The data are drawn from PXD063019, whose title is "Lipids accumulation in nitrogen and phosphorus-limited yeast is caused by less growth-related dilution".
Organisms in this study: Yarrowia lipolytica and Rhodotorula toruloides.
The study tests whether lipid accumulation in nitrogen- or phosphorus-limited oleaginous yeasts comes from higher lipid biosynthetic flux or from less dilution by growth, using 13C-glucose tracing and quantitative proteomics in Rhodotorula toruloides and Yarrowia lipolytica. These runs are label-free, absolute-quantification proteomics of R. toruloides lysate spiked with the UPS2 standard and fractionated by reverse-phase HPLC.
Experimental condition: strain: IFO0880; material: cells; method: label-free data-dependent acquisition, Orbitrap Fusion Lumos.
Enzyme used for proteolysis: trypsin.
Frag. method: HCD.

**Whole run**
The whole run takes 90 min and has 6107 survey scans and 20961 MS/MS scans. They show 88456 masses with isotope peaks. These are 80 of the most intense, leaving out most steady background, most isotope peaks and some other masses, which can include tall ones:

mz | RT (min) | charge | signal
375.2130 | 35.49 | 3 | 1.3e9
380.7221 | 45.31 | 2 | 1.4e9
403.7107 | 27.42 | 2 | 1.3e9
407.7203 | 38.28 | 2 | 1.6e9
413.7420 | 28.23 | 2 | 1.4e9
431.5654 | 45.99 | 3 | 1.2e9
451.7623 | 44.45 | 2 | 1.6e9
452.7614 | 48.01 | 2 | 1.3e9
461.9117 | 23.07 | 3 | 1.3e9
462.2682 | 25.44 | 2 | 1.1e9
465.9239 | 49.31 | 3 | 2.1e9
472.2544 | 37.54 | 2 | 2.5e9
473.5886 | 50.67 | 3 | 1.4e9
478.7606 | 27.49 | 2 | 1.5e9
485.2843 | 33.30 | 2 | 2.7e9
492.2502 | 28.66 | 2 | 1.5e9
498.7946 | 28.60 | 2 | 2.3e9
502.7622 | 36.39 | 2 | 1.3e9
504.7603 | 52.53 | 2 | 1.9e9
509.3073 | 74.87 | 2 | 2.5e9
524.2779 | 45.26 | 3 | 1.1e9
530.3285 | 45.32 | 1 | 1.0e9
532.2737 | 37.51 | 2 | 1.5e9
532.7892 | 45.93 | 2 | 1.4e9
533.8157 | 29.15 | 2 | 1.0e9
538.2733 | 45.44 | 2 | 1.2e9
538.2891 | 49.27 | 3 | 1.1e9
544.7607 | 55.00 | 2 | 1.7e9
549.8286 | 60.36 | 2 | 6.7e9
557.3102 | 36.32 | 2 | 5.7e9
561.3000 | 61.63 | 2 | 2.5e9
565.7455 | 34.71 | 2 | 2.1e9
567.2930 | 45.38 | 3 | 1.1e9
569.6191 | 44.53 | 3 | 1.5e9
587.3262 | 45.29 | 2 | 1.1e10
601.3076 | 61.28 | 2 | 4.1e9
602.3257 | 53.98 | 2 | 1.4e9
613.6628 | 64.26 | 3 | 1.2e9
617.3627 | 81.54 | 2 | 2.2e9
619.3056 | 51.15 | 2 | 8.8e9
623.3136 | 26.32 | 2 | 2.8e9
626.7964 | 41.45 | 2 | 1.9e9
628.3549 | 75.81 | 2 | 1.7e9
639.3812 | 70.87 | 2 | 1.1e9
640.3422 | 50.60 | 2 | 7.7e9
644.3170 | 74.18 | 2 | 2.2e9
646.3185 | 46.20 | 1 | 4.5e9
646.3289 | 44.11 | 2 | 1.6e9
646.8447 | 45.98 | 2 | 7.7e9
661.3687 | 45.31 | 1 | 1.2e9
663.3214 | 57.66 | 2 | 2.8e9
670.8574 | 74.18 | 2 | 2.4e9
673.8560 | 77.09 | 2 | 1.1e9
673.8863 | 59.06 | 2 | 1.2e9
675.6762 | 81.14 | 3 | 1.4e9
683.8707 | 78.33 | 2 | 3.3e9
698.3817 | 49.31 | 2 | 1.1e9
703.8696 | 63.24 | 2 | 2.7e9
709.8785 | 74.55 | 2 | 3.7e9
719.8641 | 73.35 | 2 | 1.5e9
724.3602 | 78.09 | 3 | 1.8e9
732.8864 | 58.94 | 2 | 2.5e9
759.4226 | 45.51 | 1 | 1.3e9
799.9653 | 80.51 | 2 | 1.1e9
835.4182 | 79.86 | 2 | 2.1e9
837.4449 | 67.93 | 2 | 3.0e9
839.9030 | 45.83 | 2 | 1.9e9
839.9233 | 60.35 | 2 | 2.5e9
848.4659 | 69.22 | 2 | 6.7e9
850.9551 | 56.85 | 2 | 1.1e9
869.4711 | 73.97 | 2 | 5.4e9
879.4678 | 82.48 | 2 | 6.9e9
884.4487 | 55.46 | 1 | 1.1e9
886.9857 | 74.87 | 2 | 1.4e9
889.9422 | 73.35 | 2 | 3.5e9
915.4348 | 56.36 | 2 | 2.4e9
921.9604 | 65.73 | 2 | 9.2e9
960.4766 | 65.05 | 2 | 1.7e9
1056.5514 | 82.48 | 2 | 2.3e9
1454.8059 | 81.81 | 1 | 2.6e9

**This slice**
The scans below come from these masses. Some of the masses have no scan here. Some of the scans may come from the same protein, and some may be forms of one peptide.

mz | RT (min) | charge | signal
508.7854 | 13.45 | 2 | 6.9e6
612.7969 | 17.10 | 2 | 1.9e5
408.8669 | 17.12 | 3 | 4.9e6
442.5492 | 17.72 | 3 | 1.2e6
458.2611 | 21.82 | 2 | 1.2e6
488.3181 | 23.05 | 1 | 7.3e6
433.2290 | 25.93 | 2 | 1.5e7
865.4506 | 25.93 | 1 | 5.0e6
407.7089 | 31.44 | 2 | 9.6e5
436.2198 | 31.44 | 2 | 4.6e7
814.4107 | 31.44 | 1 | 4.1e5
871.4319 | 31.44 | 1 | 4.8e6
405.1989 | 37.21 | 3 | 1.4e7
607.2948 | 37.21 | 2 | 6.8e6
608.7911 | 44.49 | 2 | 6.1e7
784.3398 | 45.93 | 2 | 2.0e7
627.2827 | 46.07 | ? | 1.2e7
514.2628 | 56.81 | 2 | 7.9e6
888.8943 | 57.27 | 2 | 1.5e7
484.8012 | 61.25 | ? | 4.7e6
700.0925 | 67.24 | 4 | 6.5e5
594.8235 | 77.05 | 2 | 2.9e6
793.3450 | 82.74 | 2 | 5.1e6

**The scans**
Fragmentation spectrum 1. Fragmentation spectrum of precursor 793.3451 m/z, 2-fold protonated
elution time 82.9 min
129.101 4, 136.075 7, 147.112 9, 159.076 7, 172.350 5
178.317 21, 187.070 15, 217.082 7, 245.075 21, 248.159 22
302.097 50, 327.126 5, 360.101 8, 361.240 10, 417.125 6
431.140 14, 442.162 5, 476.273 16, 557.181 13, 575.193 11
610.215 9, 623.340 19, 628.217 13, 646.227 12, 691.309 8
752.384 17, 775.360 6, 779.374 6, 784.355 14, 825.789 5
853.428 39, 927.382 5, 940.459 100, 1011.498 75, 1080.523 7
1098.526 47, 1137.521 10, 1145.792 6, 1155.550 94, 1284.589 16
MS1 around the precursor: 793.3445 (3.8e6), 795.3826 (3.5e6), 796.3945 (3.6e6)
Best match: ADDEGSASTEFDITK
Match confidence: high, 99%
Protein: BY PROTMAP: gi|342319576|gb|EGU11523.1| 60S ribosomal protein L3 [Rhodotorula glutinis ATCC 204091] (FGENESH: predicted gene_6.36, A0A0K3CE84)
Ions assigned:
129.101 4 = y1-H2O, 136.075 7 = n/a, 147.112 9 = y1, 159.076 7 = a2, 172.350 5 = n/a
178.317 21 = n/a, 187.070 15 = b2, 217.082 7 = int DE-CO, 245.075 21 = int DE, 248.159 22 = y2
302.097 50 = b3, 327.126 5 = n/a, 360.101 8 = int DDE, 361.240 10 = y3, 417.125 6 = int DDEG
431.140 14 = b4, 442.162 5 = n/a, 476.273 16 = y4, 557.181 13 = b6-H2O, 575.193 11 = b6
610.215 9 = n/a, 623.340 19 = y5, 628.217 13 = b7-H2O, 646.227 12 = b7, 691.309 8 = y13-H2O^2
752.384 17 = y6, 775.360 6 = n/a, 779.374 6 = n/a, 784.355 14 = n/a, 825.789 5 = n/a
853.428 39 = y7, 927.382 5 = n/a, 940.459 100 = y8, 1011.498 75 = y9, 1080.523 7 = y10-H2O
1098.526 47 = y10, 1137.521 10 = n/a, 1145.792 6 = n/a, 1155.550 94 = y11, 1284.589 16 = y12

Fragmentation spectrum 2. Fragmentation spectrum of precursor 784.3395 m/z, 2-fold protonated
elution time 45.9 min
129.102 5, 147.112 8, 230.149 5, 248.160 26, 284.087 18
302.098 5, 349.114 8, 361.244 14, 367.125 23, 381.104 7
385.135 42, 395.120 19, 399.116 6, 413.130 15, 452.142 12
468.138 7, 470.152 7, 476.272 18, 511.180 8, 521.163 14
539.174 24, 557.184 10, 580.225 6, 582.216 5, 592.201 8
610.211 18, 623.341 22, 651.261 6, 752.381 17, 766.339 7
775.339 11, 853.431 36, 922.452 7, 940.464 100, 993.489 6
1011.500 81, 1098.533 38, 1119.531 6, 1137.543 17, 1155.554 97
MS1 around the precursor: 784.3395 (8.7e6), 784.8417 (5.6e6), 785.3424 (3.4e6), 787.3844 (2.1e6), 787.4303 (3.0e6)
Best match: ADDE[-18.0106]GSASTEFDITK
Match confidence: low, 40%
Runners-up: AD[-18.0106]DEGSASTEFDITK, very low, 25%; ADD[-18.0106]EGSASTEFDITK, very low, 25%
The site of the modification is ambiguous.
Protein: BY PROTMAP: gi|342319576|gb|EGU11523.1| 60S ribosomal protein L3 [Rhodotorula glutinis ATCC 204091] (FGENESH: predicted gene_6.36, A0A0K3CE84)
Ions assigned (best match):
129.102 5 = y1-H2O, 147.112 8 = y1, 230.149 5 = y2-H2O, 248.160 26 = y2, 284.087 18 = b3-H2O
302.098 5 = b3, 349.114 8 = n/a, 361.244 14 = y3, 367.125 23 = n/a, 381.104 7 = n/a
385.135 42 = a4, 395.120 19 = b4-H2O, 399.116 6 = int DDE[-18.0106]G, 413.130 15 = b4, 452.142 12 = b5-H2O
468.138 7 = n/a, 470.152 7 = b5, 476.272 18 = y4, 511.180 8 = n/a, 521.163 14 = n/a
539.174 24 = b6-H2O, 557.184 10 = b6, 580.225 6 = n/a, 582.216 5 = n/a, 592.201 8 = n/a
610.211 18 = b7-H2O, 623.341 22 = y5, 651.261 6 = n/a, 752.381 17 = y6, 766.339 7 = n/a
775.339 11 = precursor-H2O^2, 853.431 36 = y7, 922.452 7 = y8-H2O, 940.464 100 = y8, 993.489 6 = y9-H2O
1011.500 81 = y9, 1098.533 38 = y10, 1119.531 6 = n/a, 1137.543 17 = y11-H2O, 1155.554 97 = y11

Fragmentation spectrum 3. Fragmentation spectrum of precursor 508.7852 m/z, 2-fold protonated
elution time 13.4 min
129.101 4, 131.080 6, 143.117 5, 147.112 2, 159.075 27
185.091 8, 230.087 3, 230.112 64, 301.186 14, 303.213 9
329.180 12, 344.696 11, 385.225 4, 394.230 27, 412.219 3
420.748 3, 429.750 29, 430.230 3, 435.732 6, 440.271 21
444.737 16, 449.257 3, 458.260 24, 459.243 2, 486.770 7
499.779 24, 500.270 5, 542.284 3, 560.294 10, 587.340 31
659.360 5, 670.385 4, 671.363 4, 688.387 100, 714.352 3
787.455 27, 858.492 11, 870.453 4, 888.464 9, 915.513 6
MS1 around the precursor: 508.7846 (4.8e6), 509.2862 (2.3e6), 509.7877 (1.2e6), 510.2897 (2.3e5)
Best match: TGAVTFHRK
Match confidence: high, 99%
Protein: GTP-binding nuclear protein (AAT19DRAFT_8534, A0A061AIQ2)
Ions assigned:
129.101 4 = y1-H2O, 131.080 6 = a2, 143.117 5 = n/a, 147.112 2 = y1, 159.075 27 = b2
185.091 8 = n/a, 230.087 3 = n/a, 230.112 64 = b3, 301.186 14 = a4, 303.213 9 = y2
329.180 12 = b4, 344.696 11 = y5^2, 385.225 4 = y6-H2O^2, 394.230 27 = y6^2, 412.219 3 = b5-H2O
420.748 3 = y7-H2O^2, 429.750 29 = y7^2, 430.230 3 = b5, 435.732 6 = b8^2, 440.271 21 = y3
444.737 16 = n/a, 449.257 3 = y8-H2O^2, 458.260 24 = y8^2, 459.243 2 = n/a, 486.770 7 = n/a
499.779 24 = precursor-H2O^2, 500.270 5 = precursor-NH3^2, 542.284 3 = int TFHR, 560.294 10 = n/a, 587.340 31 = y4
659.360 5 = n/a, 670.385 4 = n/a, 671.363 4 = y5-NH3, 688.387 100 = y5, 714.352 3 = b7
787.455 27 = y6, 858.492 11 = y7, 870.453 4 = b8, 888.464 9 = n/a, 915.513 6 = y8

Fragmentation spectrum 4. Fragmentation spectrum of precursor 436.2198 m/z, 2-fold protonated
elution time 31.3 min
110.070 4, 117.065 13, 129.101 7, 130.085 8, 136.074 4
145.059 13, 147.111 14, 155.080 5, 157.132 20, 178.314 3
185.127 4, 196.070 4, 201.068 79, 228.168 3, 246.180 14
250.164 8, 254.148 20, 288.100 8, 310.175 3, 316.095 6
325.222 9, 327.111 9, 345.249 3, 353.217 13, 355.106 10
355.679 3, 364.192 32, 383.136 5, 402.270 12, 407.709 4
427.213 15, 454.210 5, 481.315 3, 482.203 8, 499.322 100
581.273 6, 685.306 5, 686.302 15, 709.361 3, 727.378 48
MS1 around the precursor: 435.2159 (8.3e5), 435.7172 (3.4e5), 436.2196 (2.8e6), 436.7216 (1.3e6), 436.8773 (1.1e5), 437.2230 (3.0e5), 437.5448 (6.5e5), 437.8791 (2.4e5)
Best match: GSC[+125.0477]PGVVK
Match confidence: high, 99%
Protein: BY PROTMAP: gi|342319576|gb|EGU11523.1| 60S ribosomal protein L3 [Rhodotorula glutinis ATCC 204091] (FGENESH: predicted gene_6.36, A0A0K3CE84)
Ions assigned:
110.070 4 = n/a, 117.065 13 = a2, 129.101 7 = y1-H2O, 130.085 8 = y1-NH3, 136.074 4 = n/a
145.059 13 = b2, 147.111 14 = y1, 155.080 5 = int PG, 157.132 20 = n/a, 178.314 3 = n/a
185.127 4 = n/a, 196.070 4 = n/a, 201.068 79 = n/a, 228.168 3 = y2-H2O, 246.180 14 = y2
250.164 8 = y5^2, 254.148 20 = int PGV, 288.100 8 = int SC[+125.0477]-CO, 310.175 3 = n/a, 316.095 6 = int SC[+125.0477]
325.222 9 = n/a, 327.111 9 = n/a, 345.249 3 = y3, 353.217 13 = int PGVV, 355.106 10 = b3-H2O
355.679 3 = y6-NH3^2, 364.192 32 = y6^2, 383.136 5 = int C[+125.0477]PG, 402.270 12 = y4, 407.709 4 = y7^2
427.213 15 = precursor-H2O^2, 454.210 5 = n/a, 481.315 3 = n/a, 482.203 8 = int C[+125.0477]PGV, 499.322 100 = y5
581.273 6 = n/a, 685.306 5 = n/a, 686.302 15 = n/a, 709.361 3 = n/a, 727.378 48 = y6

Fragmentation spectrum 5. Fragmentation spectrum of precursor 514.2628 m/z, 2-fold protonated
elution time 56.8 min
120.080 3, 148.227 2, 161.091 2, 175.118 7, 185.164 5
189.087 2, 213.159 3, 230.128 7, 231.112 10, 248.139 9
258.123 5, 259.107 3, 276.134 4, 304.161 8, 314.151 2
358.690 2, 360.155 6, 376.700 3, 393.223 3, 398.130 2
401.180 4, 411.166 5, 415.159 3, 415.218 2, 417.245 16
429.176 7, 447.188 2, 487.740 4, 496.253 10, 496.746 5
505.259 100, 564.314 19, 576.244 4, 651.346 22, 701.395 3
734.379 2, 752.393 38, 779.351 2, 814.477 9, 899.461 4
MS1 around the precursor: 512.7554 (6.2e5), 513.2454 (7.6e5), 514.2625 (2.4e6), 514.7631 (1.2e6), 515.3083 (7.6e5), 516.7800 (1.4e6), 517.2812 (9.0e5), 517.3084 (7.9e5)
Best match: QFTSFLER
Match confidence: high, 99%
Protein: Tyrosine--tRNA ligase (FGENESH: predicted gene_3.341, A0A0K3C8H5)
Ions assigned:
120.080 3 = imm(F), 148.227 2 = n/a, 161.091 2 = int TS-CO, 175.118 7 = y1, 185.164 5 = n/a
189.087 2 = int TS, 213.159 3 = n/a, 230.128 7 = n/a, 231.112 10 = n/a, 248.139 9 = a2
258.123 5 = b2-H2O, 259.107 3 = b2-NH3, 276.134 4 = b2, 304.161 8 = y2, 314.151 2 = n/a
358.690 2 = n/a, 360.155 6 = b3-NH3, 376.700 3 = y6^2, 393.223 3 = n/a, 398.130 2 = n/a
401.180 4 = n/a, 411.166 5 = n/a, 415.159 3 = n/a, 415.218 2 = n/a, 417.245 16 = y3
429.176 7 = n/a, 447.188 2 = b4-NH3, 487.740 4 = n/a, 496.253 10 = n/a, 496.746 5 = n/a
505.259 100 = precursor-H2O^2, 564.314 19 = y4, 576.244 4 = n/a, 651.346 22 = y5, 701.395 3 = n/a
734.379 2 = y6-H2O, 752.393 38 = y6, 779.351 2 = n/a, 814.477 9 = n/a, 899.461 4 = y7

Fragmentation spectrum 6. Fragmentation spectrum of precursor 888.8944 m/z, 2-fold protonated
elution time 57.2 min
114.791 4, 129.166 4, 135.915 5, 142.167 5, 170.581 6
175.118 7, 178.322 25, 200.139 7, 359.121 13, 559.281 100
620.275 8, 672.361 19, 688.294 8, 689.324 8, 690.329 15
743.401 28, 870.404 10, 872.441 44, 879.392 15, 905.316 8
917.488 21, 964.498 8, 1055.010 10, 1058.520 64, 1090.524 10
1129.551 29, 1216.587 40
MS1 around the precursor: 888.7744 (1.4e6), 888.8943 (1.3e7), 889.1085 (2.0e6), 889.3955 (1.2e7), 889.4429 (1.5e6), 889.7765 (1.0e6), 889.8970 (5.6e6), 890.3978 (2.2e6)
Best match: AMDDQSAWEALPASER
Match confidence: high, 99%
Protein: RING-type E3 ubiquitin transferase (FGENESH: predicted gene_14.171, A0A0K3CQK8)
Ions assigned:
114.791 4 = n/a, 129.166 4 = n/a, 135.915 5 = n/a, 142.167 5 = n/a, 170.581 6 = n/a
175.118 7 = y1, 178.322 25 = n/a, 200.139 7 = n/a, 359.121 13 = n/a, 559.281 100 = y5
620.275 8 = n/a, 672.361 19 = y6, 688.294 8 = n/a, 689.324 8 = n/a, 690.329 15 = n/a
743.401 28 = y7, 870.404 10 = n/a, 872.441 44 = y8, 879.392 15 = n/a, 905.316 8 = n/a
917.488 21 = n/a, 964.498 8 = n/a, 1055.010 10 = n/a, 1058.520 64 = y9, 1090.524 10 = n/a
1129.551 29 = y10, 1216.587 40 = y11

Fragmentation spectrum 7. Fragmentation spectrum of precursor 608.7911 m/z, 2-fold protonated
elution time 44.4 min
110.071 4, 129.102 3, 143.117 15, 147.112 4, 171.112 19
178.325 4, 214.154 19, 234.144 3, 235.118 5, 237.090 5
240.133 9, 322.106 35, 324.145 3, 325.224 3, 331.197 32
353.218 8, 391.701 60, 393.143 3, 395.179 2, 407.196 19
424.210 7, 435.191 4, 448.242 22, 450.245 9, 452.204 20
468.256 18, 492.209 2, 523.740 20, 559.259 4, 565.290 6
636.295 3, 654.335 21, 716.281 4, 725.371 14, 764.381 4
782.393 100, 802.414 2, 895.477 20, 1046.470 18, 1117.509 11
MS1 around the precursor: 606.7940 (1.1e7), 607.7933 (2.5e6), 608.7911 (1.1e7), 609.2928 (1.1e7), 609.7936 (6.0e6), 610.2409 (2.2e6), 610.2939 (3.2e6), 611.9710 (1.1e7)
Best match: VAC[+47.9847]IGAWHPSK
Match confidence: fairly high, 90%
Protein: BY PROTMAP: gi|342319576|gb|EGU11523.1| 60S ribosomal protein L3 [Rhodotorula glutinis ATCC 204091] (FGENESH: predicted gene_6.36, A0A0K3CE84)
Ions assigned:
110.071 4 = imm(H), 129.102 3 = y1-H2O, 143.117 15 = a2, 147.112 4 = y1, 171.112 19 = b2
178.325 4 = n/a, 214.154 19 = n/a, 234.144 3 = y2, 235.118 5 = int HP, 237.090 5 = n/a
240.133 9 = n/a, 322.106 35 = b3, 324.145 3 = int WH, 325.224 3 = n/a, 331.197 32 = y3
353.218 8 = n/a, 391.701 60 = y7^2, 393.143 3 = int AC[+47.9847]IG, 395.179 2 = int AWH, 407.196 19 = a4
424.210 7 = n/a, 435.191 4 = b4, 448.242 22 = y8^2, 450.245 9 = y4-H2O, 452.204 20 = int GAWH
468.256 18 = y4, 492.209 2 = b5, 523.740 20 = y9^2, 559.259 4 = y10^2, 565.290 6 = n/a
636.295 3 = n/a, 654.335 21 = y5, 716.281 4 = n/a, 725.371 14 = y6, 764.381 4 = y7-H2O
782.393 100 = y7, 802.414 2 = n/a, 895.477 20 = y8, 1046.470 18 = y9, 1117.509 11 = y10

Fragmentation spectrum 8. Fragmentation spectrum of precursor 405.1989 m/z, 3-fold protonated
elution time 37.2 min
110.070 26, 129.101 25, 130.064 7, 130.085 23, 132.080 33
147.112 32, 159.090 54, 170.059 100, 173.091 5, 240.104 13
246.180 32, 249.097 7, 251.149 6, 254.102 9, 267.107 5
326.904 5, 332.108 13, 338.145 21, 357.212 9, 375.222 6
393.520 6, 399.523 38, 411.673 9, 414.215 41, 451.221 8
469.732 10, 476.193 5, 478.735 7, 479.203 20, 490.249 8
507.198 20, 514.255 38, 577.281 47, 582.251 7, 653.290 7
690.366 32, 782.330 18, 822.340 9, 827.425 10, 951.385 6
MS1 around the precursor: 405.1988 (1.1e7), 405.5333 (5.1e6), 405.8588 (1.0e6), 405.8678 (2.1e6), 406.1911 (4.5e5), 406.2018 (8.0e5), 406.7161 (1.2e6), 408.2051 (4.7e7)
Best match: WAEHLSDEVK
Match confidence: high, 99%
Protein: BY PROTMAP: gi|342319576|gb|EGU11523.1| 60S ribosomal protein L3 [Rhodotorula glutinis ATCC 204091] (FGENESH: predicted gene_6.36, A0A0K3CE84)
Ions assigned:
110.070 26 = imm(H), 129.101 25 = y1-H2O, 130.064 7 = n/a, 130.085 23 = y1-NH3, 132.080 33 = n/a
147.112 32 = y1, 159.090 54 = imm(W), 170.059 100 = n/a, 173.091 5 = n/a, 240.104 13 = n/a
246.180 32 = y2, 249.097 7 = int EH-H2O, 251.149 6 = int HL, 254.102 9 = n/a, 267.107 5 = int EH
326.904 5 = n/a, 332.108 13 = int SDE, 338.145 21 = int AEH, 357.212 9 = y3-H2O, 375.222 6 = y3
393.520 6 = n/a, 399.523 38 = precursor-NH3^3, 411.673 9 = n/a, 414.215 41 = y7^2, 451.221 8 = n/a
469.732 10 = y8-H2O^2, 476.193 5 = n/a, 478.735 7 = y8^2, 479.203 20 = n/a, 490.249 8 = y4
507.198 20 = n/a, 514.255 38 = y9^2, 577.281 47 = y5, 582.251 7 = n/a, 653.290 7 = n/a
690.366 32 = y6, 782.330 18 = n/a, 822.340 9 = n/a, 827.425 10 = y7, 951.385 6 = n/a

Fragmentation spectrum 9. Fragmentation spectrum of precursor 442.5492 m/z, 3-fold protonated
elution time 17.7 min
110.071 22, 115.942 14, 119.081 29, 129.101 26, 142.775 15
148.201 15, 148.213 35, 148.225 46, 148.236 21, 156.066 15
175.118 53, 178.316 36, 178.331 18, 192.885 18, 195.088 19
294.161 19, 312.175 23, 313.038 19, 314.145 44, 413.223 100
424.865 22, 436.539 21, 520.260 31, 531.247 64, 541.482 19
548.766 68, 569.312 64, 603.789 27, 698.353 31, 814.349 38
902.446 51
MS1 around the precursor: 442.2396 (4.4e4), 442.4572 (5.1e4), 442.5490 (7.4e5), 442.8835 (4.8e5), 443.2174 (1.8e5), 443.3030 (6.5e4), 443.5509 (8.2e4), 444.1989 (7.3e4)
Best match: TQGHGFEGVTHR
Match confidence: high, 99%
Protein: BY PROTMAP: gi|342319576|gb|EGU11523.1| 60S ribosomal protein L3 [Rhodotorula glutinis ATCC 204091] (FGENESH: predicted gene_6.36, A0A0K3CE84)
Ions assigned:
110.071 22 = imm(H), 115.942 14 = n/a, 119.081 29 = n/a, 129.101 26 = n/a, 142.775 15 = n/a
148.201 15 = n/a, 148.213 35 = n/a, 148.225 46 = n/a, 148.236 21 = n/a, 156.066 15 = n/a
175.118 53 = y1, 178.316 36 = n/a, 178.331 18 = n/a, 192.885 18 = n/a, 195.088 19 = int GH
294.161 19 = n/a, 312.175 23 = y2, 313.038 19 = n/a, 314.145 44 = n/a, 413.223 100 = y3
424.865 22 = n/a, 436.539 21 = precursor-H2O^3, 520.260 31 = y9^2, 531.247 64 = n/a, 541.482 19 = n/a
548.766 68 = y10^2, 569.312 64 = y5, 603.789 27 = y11-H2O^2, 698.353 31 = y6, 814.349 38 = b8
902.446 51 = y8

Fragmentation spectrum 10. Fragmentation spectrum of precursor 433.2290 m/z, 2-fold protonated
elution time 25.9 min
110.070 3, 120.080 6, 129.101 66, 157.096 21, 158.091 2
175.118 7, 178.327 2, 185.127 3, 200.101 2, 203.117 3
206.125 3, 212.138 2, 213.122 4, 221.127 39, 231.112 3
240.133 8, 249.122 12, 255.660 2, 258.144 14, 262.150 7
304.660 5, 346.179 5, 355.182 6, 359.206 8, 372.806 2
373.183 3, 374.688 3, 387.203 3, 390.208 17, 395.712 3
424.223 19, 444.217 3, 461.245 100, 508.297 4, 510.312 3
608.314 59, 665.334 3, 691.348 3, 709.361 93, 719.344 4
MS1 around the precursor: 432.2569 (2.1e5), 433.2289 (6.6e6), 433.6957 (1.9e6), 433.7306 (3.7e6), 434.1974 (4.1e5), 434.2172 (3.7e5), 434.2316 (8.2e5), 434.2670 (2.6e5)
Best match: GVTFAQSR
Match confidence: high, 99%
Protein: Tyrosine--tRNA ligase (FGENESH: predicted gene_3.341, A0A0K3C8H5)
Ions assigned:
110.070 3 = n/a, 120.080 6 = imm(F), 129.101 66 = a2, 157.096 21 = b2, 158.091 2 = y1-NH3
175.118 7 = y1, 178.327 2 = n/a, 185.127 3 = n/a, 200.101 2 = int AQ, 203.117 3 = n/a
206.125 3 = n/a, 212.138 2 = n/a, 213.122 4 = n/a, 221.127 39 = int TF-CO, 231.112 3 = int TF-H2O
240.133 8 = b3-H2O, 249.122 12 = int TF, 255.660 2 = n/a, 258.144 14 = b3, 262.150 7 = y2
304.660 5 = y5^2, 346.179 5 = y6-H2O^2, 355.182 6 = y6^2, 359.206 8 = n/a, 372.806 2 = n/a
373.183 3 = y3-NH3, 374.688 3 = n/a, 387.203 3 = b4-H2O, 390.208 17 = y3, 395.712 3 = y7-H2O^2
424.223 19 = precursor-H2O^2, 444.217 3 = y4-NH3, 461.245 100 = y4, 508.297 4 = n/a, 510.312 3 = n/a
608.314 59 = y5, 665.334 3 = n/a, 691.348 3 = n/a, 709.361 93 = y6, 719.344 4 = n/a

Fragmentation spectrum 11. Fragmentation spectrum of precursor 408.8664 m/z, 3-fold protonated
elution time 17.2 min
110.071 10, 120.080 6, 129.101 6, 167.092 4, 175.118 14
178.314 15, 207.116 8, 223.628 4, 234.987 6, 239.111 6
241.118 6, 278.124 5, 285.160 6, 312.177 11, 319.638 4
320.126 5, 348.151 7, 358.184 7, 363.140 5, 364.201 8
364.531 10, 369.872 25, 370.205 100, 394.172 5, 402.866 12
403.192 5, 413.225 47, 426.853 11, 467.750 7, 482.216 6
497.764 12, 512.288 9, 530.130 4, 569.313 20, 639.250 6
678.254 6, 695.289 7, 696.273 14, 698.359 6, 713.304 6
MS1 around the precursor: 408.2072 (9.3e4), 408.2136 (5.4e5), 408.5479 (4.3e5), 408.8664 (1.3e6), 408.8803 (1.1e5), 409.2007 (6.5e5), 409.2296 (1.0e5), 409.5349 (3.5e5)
Against scan 9, the neutral mass is about 101.05 Da lighter. Shared peaks include scan 9's y1, y2, y3, y5 and y6. Shifted by that mass: scan 9's b8 to 713.304 (b7 here).
Best match: QGHGFEGVTHR
Match confidence: high, 99%
Protein: BY PROTMAP: gi|342319576|gb|EGU11523.1| 60S ribosomal protein L3 [Rhodotorula glutinis ATCC 204091] (FGENESH: predicted gene_6.36, A0A0K3CE84)
Ions assigned:
110.071 10 = imm(H), 120.080 6 = imm(F), 129.101 6 = n/a, 167.092 4 = n/a, 175.118 14 = y1
178.314 15 = n/a, 207.116 8 = y3^2, 223.628 4 = n/a, 234.987 6 = n/a, 239.111 6 = int TH
241.118 6 = n/a, 278.124 5 = n/a, 285.160 6 = y5^2, 312.177 11 = y2, 319.638 4 = b6-H2O^2
320.126 5 = b6-NH3^2, 348.151 7 = b7-H2O^2, 358.184 7 = n/a, 363.140 5 = b4-NH3, 364.201 8 = n/a
364.531 10 = n/a, 369.872 25 = n/a, 370.205 100 = n/a, 394.172 5 = n/a, 402.866 12 = precursor-H2O^3
403.192 5 = precursor-NH3^3, 413.225 47 = y3, 426.853 11 = n/a, 467.750 7 = n/a, 482.216 6 = n/a
497.764 12 = n/a, 512.288 9 = y4, 530.130 4 = n/a, 569.313 20 = y5, 639.250 6 = b6-NH3
678.254 6 = n/a, 695.289 7 = b7-H2O, 696.273 14 = b7-NH3, 698.359 6 = y6, 713.304 6 = b7

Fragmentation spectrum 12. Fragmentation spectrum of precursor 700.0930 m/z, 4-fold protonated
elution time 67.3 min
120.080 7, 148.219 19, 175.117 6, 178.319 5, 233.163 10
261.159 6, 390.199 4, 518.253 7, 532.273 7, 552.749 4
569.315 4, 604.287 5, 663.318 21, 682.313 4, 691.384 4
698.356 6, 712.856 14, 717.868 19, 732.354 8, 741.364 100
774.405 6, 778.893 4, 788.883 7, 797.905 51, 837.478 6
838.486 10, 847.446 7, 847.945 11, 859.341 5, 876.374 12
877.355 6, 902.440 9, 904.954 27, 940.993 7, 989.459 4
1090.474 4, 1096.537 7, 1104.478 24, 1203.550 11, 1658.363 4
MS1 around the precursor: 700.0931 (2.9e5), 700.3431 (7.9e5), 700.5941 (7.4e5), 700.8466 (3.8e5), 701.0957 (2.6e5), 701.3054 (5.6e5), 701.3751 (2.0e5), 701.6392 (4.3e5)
Against scan 9, this peptide measures about 1471.72 Da heavier. The peaks in common include scan 9's y1, y5, y6 and y8.
Best match: IFEQDENIDVIGVTQGHGFEGVTHR
Match confidence: high, 99%
Protein: BY PROTMAP: gi|342319576|gb|EGU11523.1| 60S ribosomal protein L3 [Rhodotorula glutinis ATCC 204091] (FGENESH: predicted gene_6.36, A0A0K3CE84)
Ions assigned:
120.080 7 = imm(F), 148.219 19 = n/a, 175.117 6 = y1, 178.319 5 = n/a, 233.163 10 = a2
261.159 6 = b2, 390.199 4 = b3, 518.253 7 = b4, 532.273 7 = y15^3, 552.749 4 = n/a
569.315 4 = y5, 604.287 5 = y11-NH3^2, 663.318 21 = y12^2, 682.313 4 = n/a, 691.384 4 = n/a
698.356 6 = y6, 712.856 14 = y13^2, 717.868 19 = n/a, 732.354 8 = y14-H2O^2, 741.364 100 = y14^2
774.405 6 = n/a, 778.893 4 = n/a, 788.883 7 = n/a, 797.905 51 = y15^2, 837.478 6 = n/a
838.486 10 = n/a, 847.446 7 = y16^2, 847.945 11 = y16^2 iso1, 859.341 5 = b7-NH3, 876.374 12 = b7
877.355 6 = n/a, 902.440 9 = y8, 904.954 27 = y17^2, 940.993 7 = n/a, 989.459 4 = b8
1090.474 4 = n/a, 1096.537 7 = y10, 1104.478 24 = b9, 1203.550 11 = b10, 1658.363 4 = n/a

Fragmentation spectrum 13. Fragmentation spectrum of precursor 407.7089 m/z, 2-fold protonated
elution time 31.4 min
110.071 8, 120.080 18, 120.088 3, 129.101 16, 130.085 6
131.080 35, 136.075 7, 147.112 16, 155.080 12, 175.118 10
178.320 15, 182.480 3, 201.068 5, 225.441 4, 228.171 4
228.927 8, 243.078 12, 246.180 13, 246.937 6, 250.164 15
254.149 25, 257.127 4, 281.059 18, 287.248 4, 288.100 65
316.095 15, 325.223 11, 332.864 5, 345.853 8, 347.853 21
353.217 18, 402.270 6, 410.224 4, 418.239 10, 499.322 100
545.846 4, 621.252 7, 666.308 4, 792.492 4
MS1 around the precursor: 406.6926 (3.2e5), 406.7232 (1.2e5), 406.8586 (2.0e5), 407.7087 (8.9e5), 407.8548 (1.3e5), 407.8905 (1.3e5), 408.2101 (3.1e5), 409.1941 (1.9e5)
Against scan 4, the neutral mass is about 57.02 Da lighter. The two peak together, so the shorter may have broken off the longer in the ion source. Recurring here: scan 4's y1, y2, y4, y5 and y5^2.
Best match: SC[+125.0477]PGVVK
Match confidence: fairly high, 95%
Protein: BY PROTMAP: gi|342319576|gb|EGU11523.1| 60S ribosomal protein L3 [Rhodotorula glutinis ATCC 204091] (FGENESH: predicted gene_6.36, A0A0K3CE84)
Ions assigned:
110.071 8 = n/a, 120.080 18 = n/a, 120.088 3 = n/a, 129.101 16 = y1-H2O, 130.085 6 = y1-NH3
131.080 35 = n/a, 136.075 7 = n/a, 147.112 16 = y1, 155.080 12 = int PG, 175.118 10 = n/a
178.320 15 = n/a, 182.480 3 = n/a, 201.068 5 = n/a, 225.441 4 = n/a, 228.171 4 = y2-H2O
228.927 8 = n/a, 243.078 12 = n/a, 246.180 13 = y2, 246.937 6 = n/a, 250.164 15 = y5^2
254.149 25 = int PGV, 257.127 4 = n/a, 281.059 18 = n/a, 287.248 4 = n/a, 288.100 65 = a2
316.095 15 = b2, 325.223 11 = n/a, 332.864 5 = n/a, 345.853 8 = n/a, 347.853 21 = n/a
353.217 18 = int PGVV, 402.270 6 = y4, 410.224 4 = n/a, 418.239 10 = n/a, 499.322 100 = y5
545.846 4 = n/a, 621.252 7 = n/a, 666.308 4 = n/a, 792.492 4 = n/a

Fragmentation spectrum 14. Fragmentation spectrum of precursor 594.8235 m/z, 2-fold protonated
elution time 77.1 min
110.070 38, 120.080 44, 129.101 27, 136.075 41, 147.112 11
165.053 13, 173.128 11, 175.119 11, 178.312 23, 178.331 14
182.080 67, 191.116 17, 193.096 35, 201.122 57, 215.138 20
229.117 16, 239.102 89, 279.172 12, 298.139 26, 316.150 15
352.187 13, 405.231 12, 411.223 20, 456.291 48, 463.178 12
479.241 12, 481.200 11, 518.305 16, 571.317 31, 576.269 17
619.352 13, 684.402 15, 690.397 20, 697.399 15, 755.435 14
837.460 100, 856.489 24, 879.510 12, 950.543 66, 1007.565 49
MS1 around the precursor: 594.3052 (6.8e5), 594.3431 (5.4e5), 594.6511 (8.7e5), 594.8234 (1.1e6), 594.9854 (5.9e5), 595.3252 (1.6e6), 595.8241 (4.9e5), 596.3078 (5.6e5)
Best match: APVHLTAFLGY
Match confidence: high, 99%
Protein: BY PROTMAP: gi|342319576|gb|EGU11523.1| 60S ribosomal protein L3 [Rhodotorula glutinis ATCC 204091] (FGENESH: predicted gene_6.36, A0A0K3CE84)
Ions assigned:
110.070 38 = imm(H), 120.080 44 = imm(F), 129.101 27 = n/a, 136.075 41 = imm(Y), 147.112 11 = n/a
165.053 13 = n/a, 173.128 11 = n/a, 175.119 11 = n/a, 178.312 23 = n/a, 178.331 14 = n/a
182.080 67 = y1, 191.116 17 = n/a, 193.096 35 = n/a, 201.122 57 = n/a, 215.138 20 = int LT
229.117 16 = n/a, 239.102 89 = y2, 279.172 12 = n/a, 298.139 26 = n/a, 316.150 15 = n/a
352.187 13 = y3, 405.231 12 = b4, 411.223 20 = n/a, 456.291 48 = n/a, 463.178 12 = n/a
479.241 12 = n/a, 481.200 11 = n/a, 518.305 16 = b5, 571.317 31 = n/a, 576.269 17 = n/a
619.352 13 = b6, 684.402 15 = n/a, 690.397 20 = b7, 697.399 15 = n/a, 755.435 14 = n/a
837.460 100 = b8, 856.489 24 = n/a, 879.510 12 = n/a, 950.543 66 = b9, 1007.565 49 = b10

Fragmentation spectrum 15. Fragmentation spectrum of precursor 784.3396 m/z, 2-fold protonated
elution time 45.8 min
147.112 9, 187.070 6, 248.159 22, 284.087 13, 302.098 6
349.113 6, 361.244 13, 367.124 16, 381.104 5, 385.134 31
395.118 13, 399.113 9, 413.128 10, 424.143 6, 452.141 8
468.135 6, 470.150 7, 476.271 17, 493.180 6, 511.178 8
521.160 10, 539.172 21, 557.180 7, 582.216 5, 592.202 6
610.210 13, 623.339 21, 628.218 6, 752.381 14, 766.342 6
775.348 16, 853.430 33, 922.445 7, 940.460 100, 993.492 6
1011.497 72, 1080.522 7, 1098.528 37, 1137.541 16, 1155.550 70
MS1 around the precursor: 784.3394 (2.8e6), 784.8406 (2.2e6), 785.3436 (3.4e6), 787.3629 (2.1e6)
Against scan 1, this peptide measures about 18.01 Da lighter. The peaks in common include that scan's y4, y5, y6, y7, y8, y9, y10 and y11. Shifted by that mass: scan 1's b4 to 413.128, b6 to 557.180, b7 to 628.218.
Best match: ADDE[-18.0106]GSASTEFDITK
Match confidence: low, 55%
Runners-up: ADD[-18.0106]EGSASTEFDITK, very low, 30%
The site of the modification is ambiguous.
Protein: BY PROTMAP: gi|342319576|gb|EGU11523.1| 60S ribosomal protein L3 [Rhodotorula glutinis ATCC 204091] (FGENESH: predicted gene_6.36, A0A0K3CE84)
Ions assigned (best match):
147.112 9 = y1, 187.070 6 = b2, 248.159 22 = y2, 284.087 13 = b3-H2O, 302.098 6 = b3
349.113 6 = n/a, 361.244 13 = y3, 367.124 16 = n/a, 381.104 5 = n/a, 385.134 31 = a4
395.118 13 = b4-H2O, 399.113 9 = int DDE[-18.0106]G, 413.128 10 = b4, 424.143 6 = n/a, 452.141 8 = b5-H2O
468.135 6 = n/a, 470.150 7 = b5, 476.271 17 = y4, 493.180 6 = n/a, 511.178 8 = n/a
521.160 10 = n/a, 539.172 21 = b6-H2O, 557.180 7 = b6, 582.216 5 = n/a, 592.202 6 = n/a
610.210 13 = b7-H2O, 623.339 21 = y5, 628.218 6 = b7, 752.381 14 = y6, 766.342 6 = n/a
775.348 16 = n/a, 853.430 33 = y7, 922.445 7 = y8-H2O, 940.460 100 = y8, 993.492 6 = y9-H2O
1011.497 72 = y9, 1080.522 7 = y10-H2O, 1098.528 37 = y10, 1137.541 16 = y11-H2O, 1155.550 70 = y11

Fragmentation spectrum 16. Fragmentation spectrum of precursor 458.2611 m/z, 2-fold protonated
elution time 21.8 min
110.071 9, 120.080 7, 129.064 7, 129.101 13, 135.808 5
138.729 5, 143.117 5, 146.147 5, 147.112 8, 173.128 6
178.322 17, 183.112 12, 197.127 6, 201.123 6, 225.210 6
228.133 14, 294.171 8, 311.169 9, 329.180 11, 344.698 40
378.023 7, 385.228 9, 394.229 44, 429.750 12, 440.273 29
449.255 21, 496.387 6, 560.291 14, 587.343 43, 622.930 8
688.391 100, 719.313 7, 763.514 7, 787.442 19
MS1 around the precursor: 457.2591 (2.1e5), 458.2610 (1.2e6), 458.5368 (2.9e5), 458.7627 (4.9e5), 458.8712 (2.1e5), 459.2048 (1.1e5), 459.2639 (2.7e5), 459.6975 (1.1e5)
Relative to scan 3, this peptide measures about 101.05 Da lighter. The peaks in common include scan 3's y1, y3, y4, y5, y5^2, y6, y6^2 and y7^2. Shifted by that mass: that scan's b3 to 129.064 (b2 here), b4 to 228.133 (b3 here), b5 to 329.180 (b4 here).
Best match: GAVTFHRK
Match confidence: high, 99%
Protein: GTP-binding nuclear protein (AAT19DRAFT_8534, A0A061AIQ2)
Ions assigned:
110.071 9 = imm(H), 120.080 7 = imm(F), 129.064 7 = b2, 129.101 13 = y1-H2O, 135.808 5 = n/a
138.729 5 = n/a, 143.117 5 = n/a, 146.147 5 = n/a, 147.112 8 = y1, 173.128 6 = int VT-CO
178.322 17 = n/a, 183.112 12 = int VT-H2O, 197.127 6 = n/a, 201.123 6 = int VT, 225.210 6 = n/a
228.133 14 = b3, 294.171 8 = y4^2, 311.169 9 = b4-H2O, 329.180 11 = b4, 344.698 40 = y5^2
378.023 7 = n/a, 385.228 9 = y6-H2O^2, 394.229 44 = y6^2, 429.750 12 = y7^2, 440.273 29 = y3
449.255 21 = precursor-H2O^2, 496.387 6 = n/a, 560.291 14 = n/a, 587.343 43 = y4, 622.930 8 = n/a
688.391 100 = y5, 719.313 7 = n/a, 763.514 7 = n/a, 787.442 19 = y6

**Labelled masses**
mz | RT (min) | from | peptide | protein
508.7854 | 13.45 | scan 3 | TGAVTFHRK | GTP-binding nuclear protein (A0A061AIQ2)
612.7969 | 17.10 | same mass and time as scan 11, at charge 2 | QGHGFEGVTHR | BY PROTMAP: gi|342319576|gb|EGU11523.1| 60S ribosomal protein L3 [Rhodotorula glutinis ATCC 204091] (A0A0K3CE84)
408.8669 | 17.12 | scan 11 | QGHGFEGVTHR | BY PROTMAP: gi|342319576|gb|EGU11523.1| 60S ribosomal protein L3 [Rhodotorula glutinis ATCC 204091] (A0A0K3CE84)
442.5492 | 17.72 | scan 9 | TQGHGFEGVTHR | BY PROTMAP: gi|342319576|gb|EGU11523.1| 60S ribosomal protein L3 [Rhodotorula glutinis ATCC 204091] (A0A0K3CE84)
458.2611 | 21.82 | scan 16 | GAVTFHRK | GTP-binding nuclear protein (A0A061AIQ2)
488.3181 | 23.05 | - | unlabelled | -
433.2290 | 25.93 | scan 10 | GVTFAQSR | Tyrosine--tRNA ligase (A0A0K3C8H5)
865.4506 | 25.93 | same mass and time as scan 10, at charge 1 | GVTFAQSR | Tyrosine--tRNA ligase (A0A0K3C8H5)
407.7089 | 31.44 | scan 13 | SC[+125.0477]PGVVK | BY PROTMAP: gi|342319576|gb|EGU11523.1| 60S ribosomal protein L3 [Rhodotorula glutinis ATCC 204091] (A0A0K3CE84)
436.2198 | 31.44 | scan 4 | GSC[+125.0477]PGVVK | BY PROTMAP: gi|342319576|gb|EGU11523.1| 60S ribosomal protein L3 [Rhodotorula glutinis ATCC 204091] (A0A0K3CE84)
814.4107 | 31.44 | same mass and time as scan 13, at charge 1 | SC[+125.0477]PGVVK | BY PROTMAP: gi|342319576|gb|EGU11523.1| 60S ribosomal protein L3 [Rhodotorula glutinis ATCC 204091] (A0A0K3CE84)
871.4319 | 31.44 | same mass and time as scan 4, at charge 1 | GSC[+125.0477]PGVVK | BY PROTMAP: gi|342319576|gb|EGU11523.1| 60S ribosomal protein L3 [Rhodotorula glutinis ATCC 204091] (A0A0K3CE84)
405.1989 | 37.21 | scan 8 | WAEHLSDEVK | BY PROTMAP: gi|342319576|gb|EGU11523.1| 60S ribosomal protein L3 [Rhodotorula glutinis ATCC 204091] (A0A0K3CE84)
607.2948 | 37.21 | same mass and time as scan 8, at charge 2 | WAEHLSDEVK | BY PROTMAP: gi|342319576|gb|EGU11523.1| 60S ribosomal protein L3 [Rhodotorula glutinis ATCC 204091] (A0A0K3CE84)
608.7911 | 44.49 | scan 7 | VAC[+47.9847]IGAWHPSK | BY PROTMAP: gi|342319576|gb|EGU11523.1| 60S ribosomal protein L3 [Rhodotorula glutinis ATCC 204091] (A0A0K3CE84)
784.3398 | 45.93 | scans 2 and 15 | ADDE[-18.0106]GSASTEFDITK (site uncertain) | BY PROTMAP: gi|342319576|gb|EGU11523.1| 60S ribosomal protein L3 [Rhodotorula glutinis ATCC 204091] (A0A0K3CE84)
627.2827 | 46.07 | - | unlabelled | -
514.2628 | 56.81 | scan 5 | QFTSFLER | Tyrosine--tRNA ligase (A0A0K3C8H5)
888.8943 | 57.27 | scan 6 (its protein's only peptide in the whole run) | AMDDQSAWEALPASER | RING-type E3 ubiquitin transferase (A0A0K3CQK8) (rests on one peptide)
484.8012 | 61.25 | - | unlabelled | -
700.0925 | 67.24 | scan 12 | IFEQDENIDVIGVTQGHGFEGVTHR | BY PROTMAP: gi|342319576|gb|EGU11523.1| 60S ribosomal protein L3 [Rhodotorula glutinis ATCC 204091] (A0A0K3CE84)
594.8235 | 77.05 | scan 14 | APVHLTAFLGY | BY PROTMAP: gi|342319576|gb|EGU11523.1| 60S ribosomal protein L3 [Rhodotorula glutinis ATCC 204091] (A0A0K3CE84)
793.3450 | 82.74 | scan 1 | ADDEGSASTEFDITK | BY PROTMAP: gi|342319576|gb|EGU11523.1| 60S ribosomal protein L3 [Rhodotorula glutinis ATCC 204091] (A0A0K3CE84)

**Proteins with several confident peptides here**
- Scans 1, 2, 4, 7, 8, 9, 11, 12, 13, 14 and 15: 9 peptides of BY PROTMAP: gi|342319576|gb|EGU11523.1| 60S ribosomal protein L3 [Rhodotorula glutinis ATCC 204091] (FGENESH: predicted gene_6.36, A0A0K3CE84). These scans cover residues 88-98, 155-164, 259-283, 300-310, 339-353 and 377-384 of its 439 residues.
- Scans 3 and 16: 2 peptides of GTP-binding nuclear protein (AAT19DRAFT_8534, A0A061AIQ2). These scans cover residues 133-141 of its 217 residues.
- Scans 5 and 10: 2 peptides of Tyrosine--tRNA ligase (FGENESH: predicted gene_3.341, A0A0K3C8H5). These scans cover residues 132-147 of its 495 residues.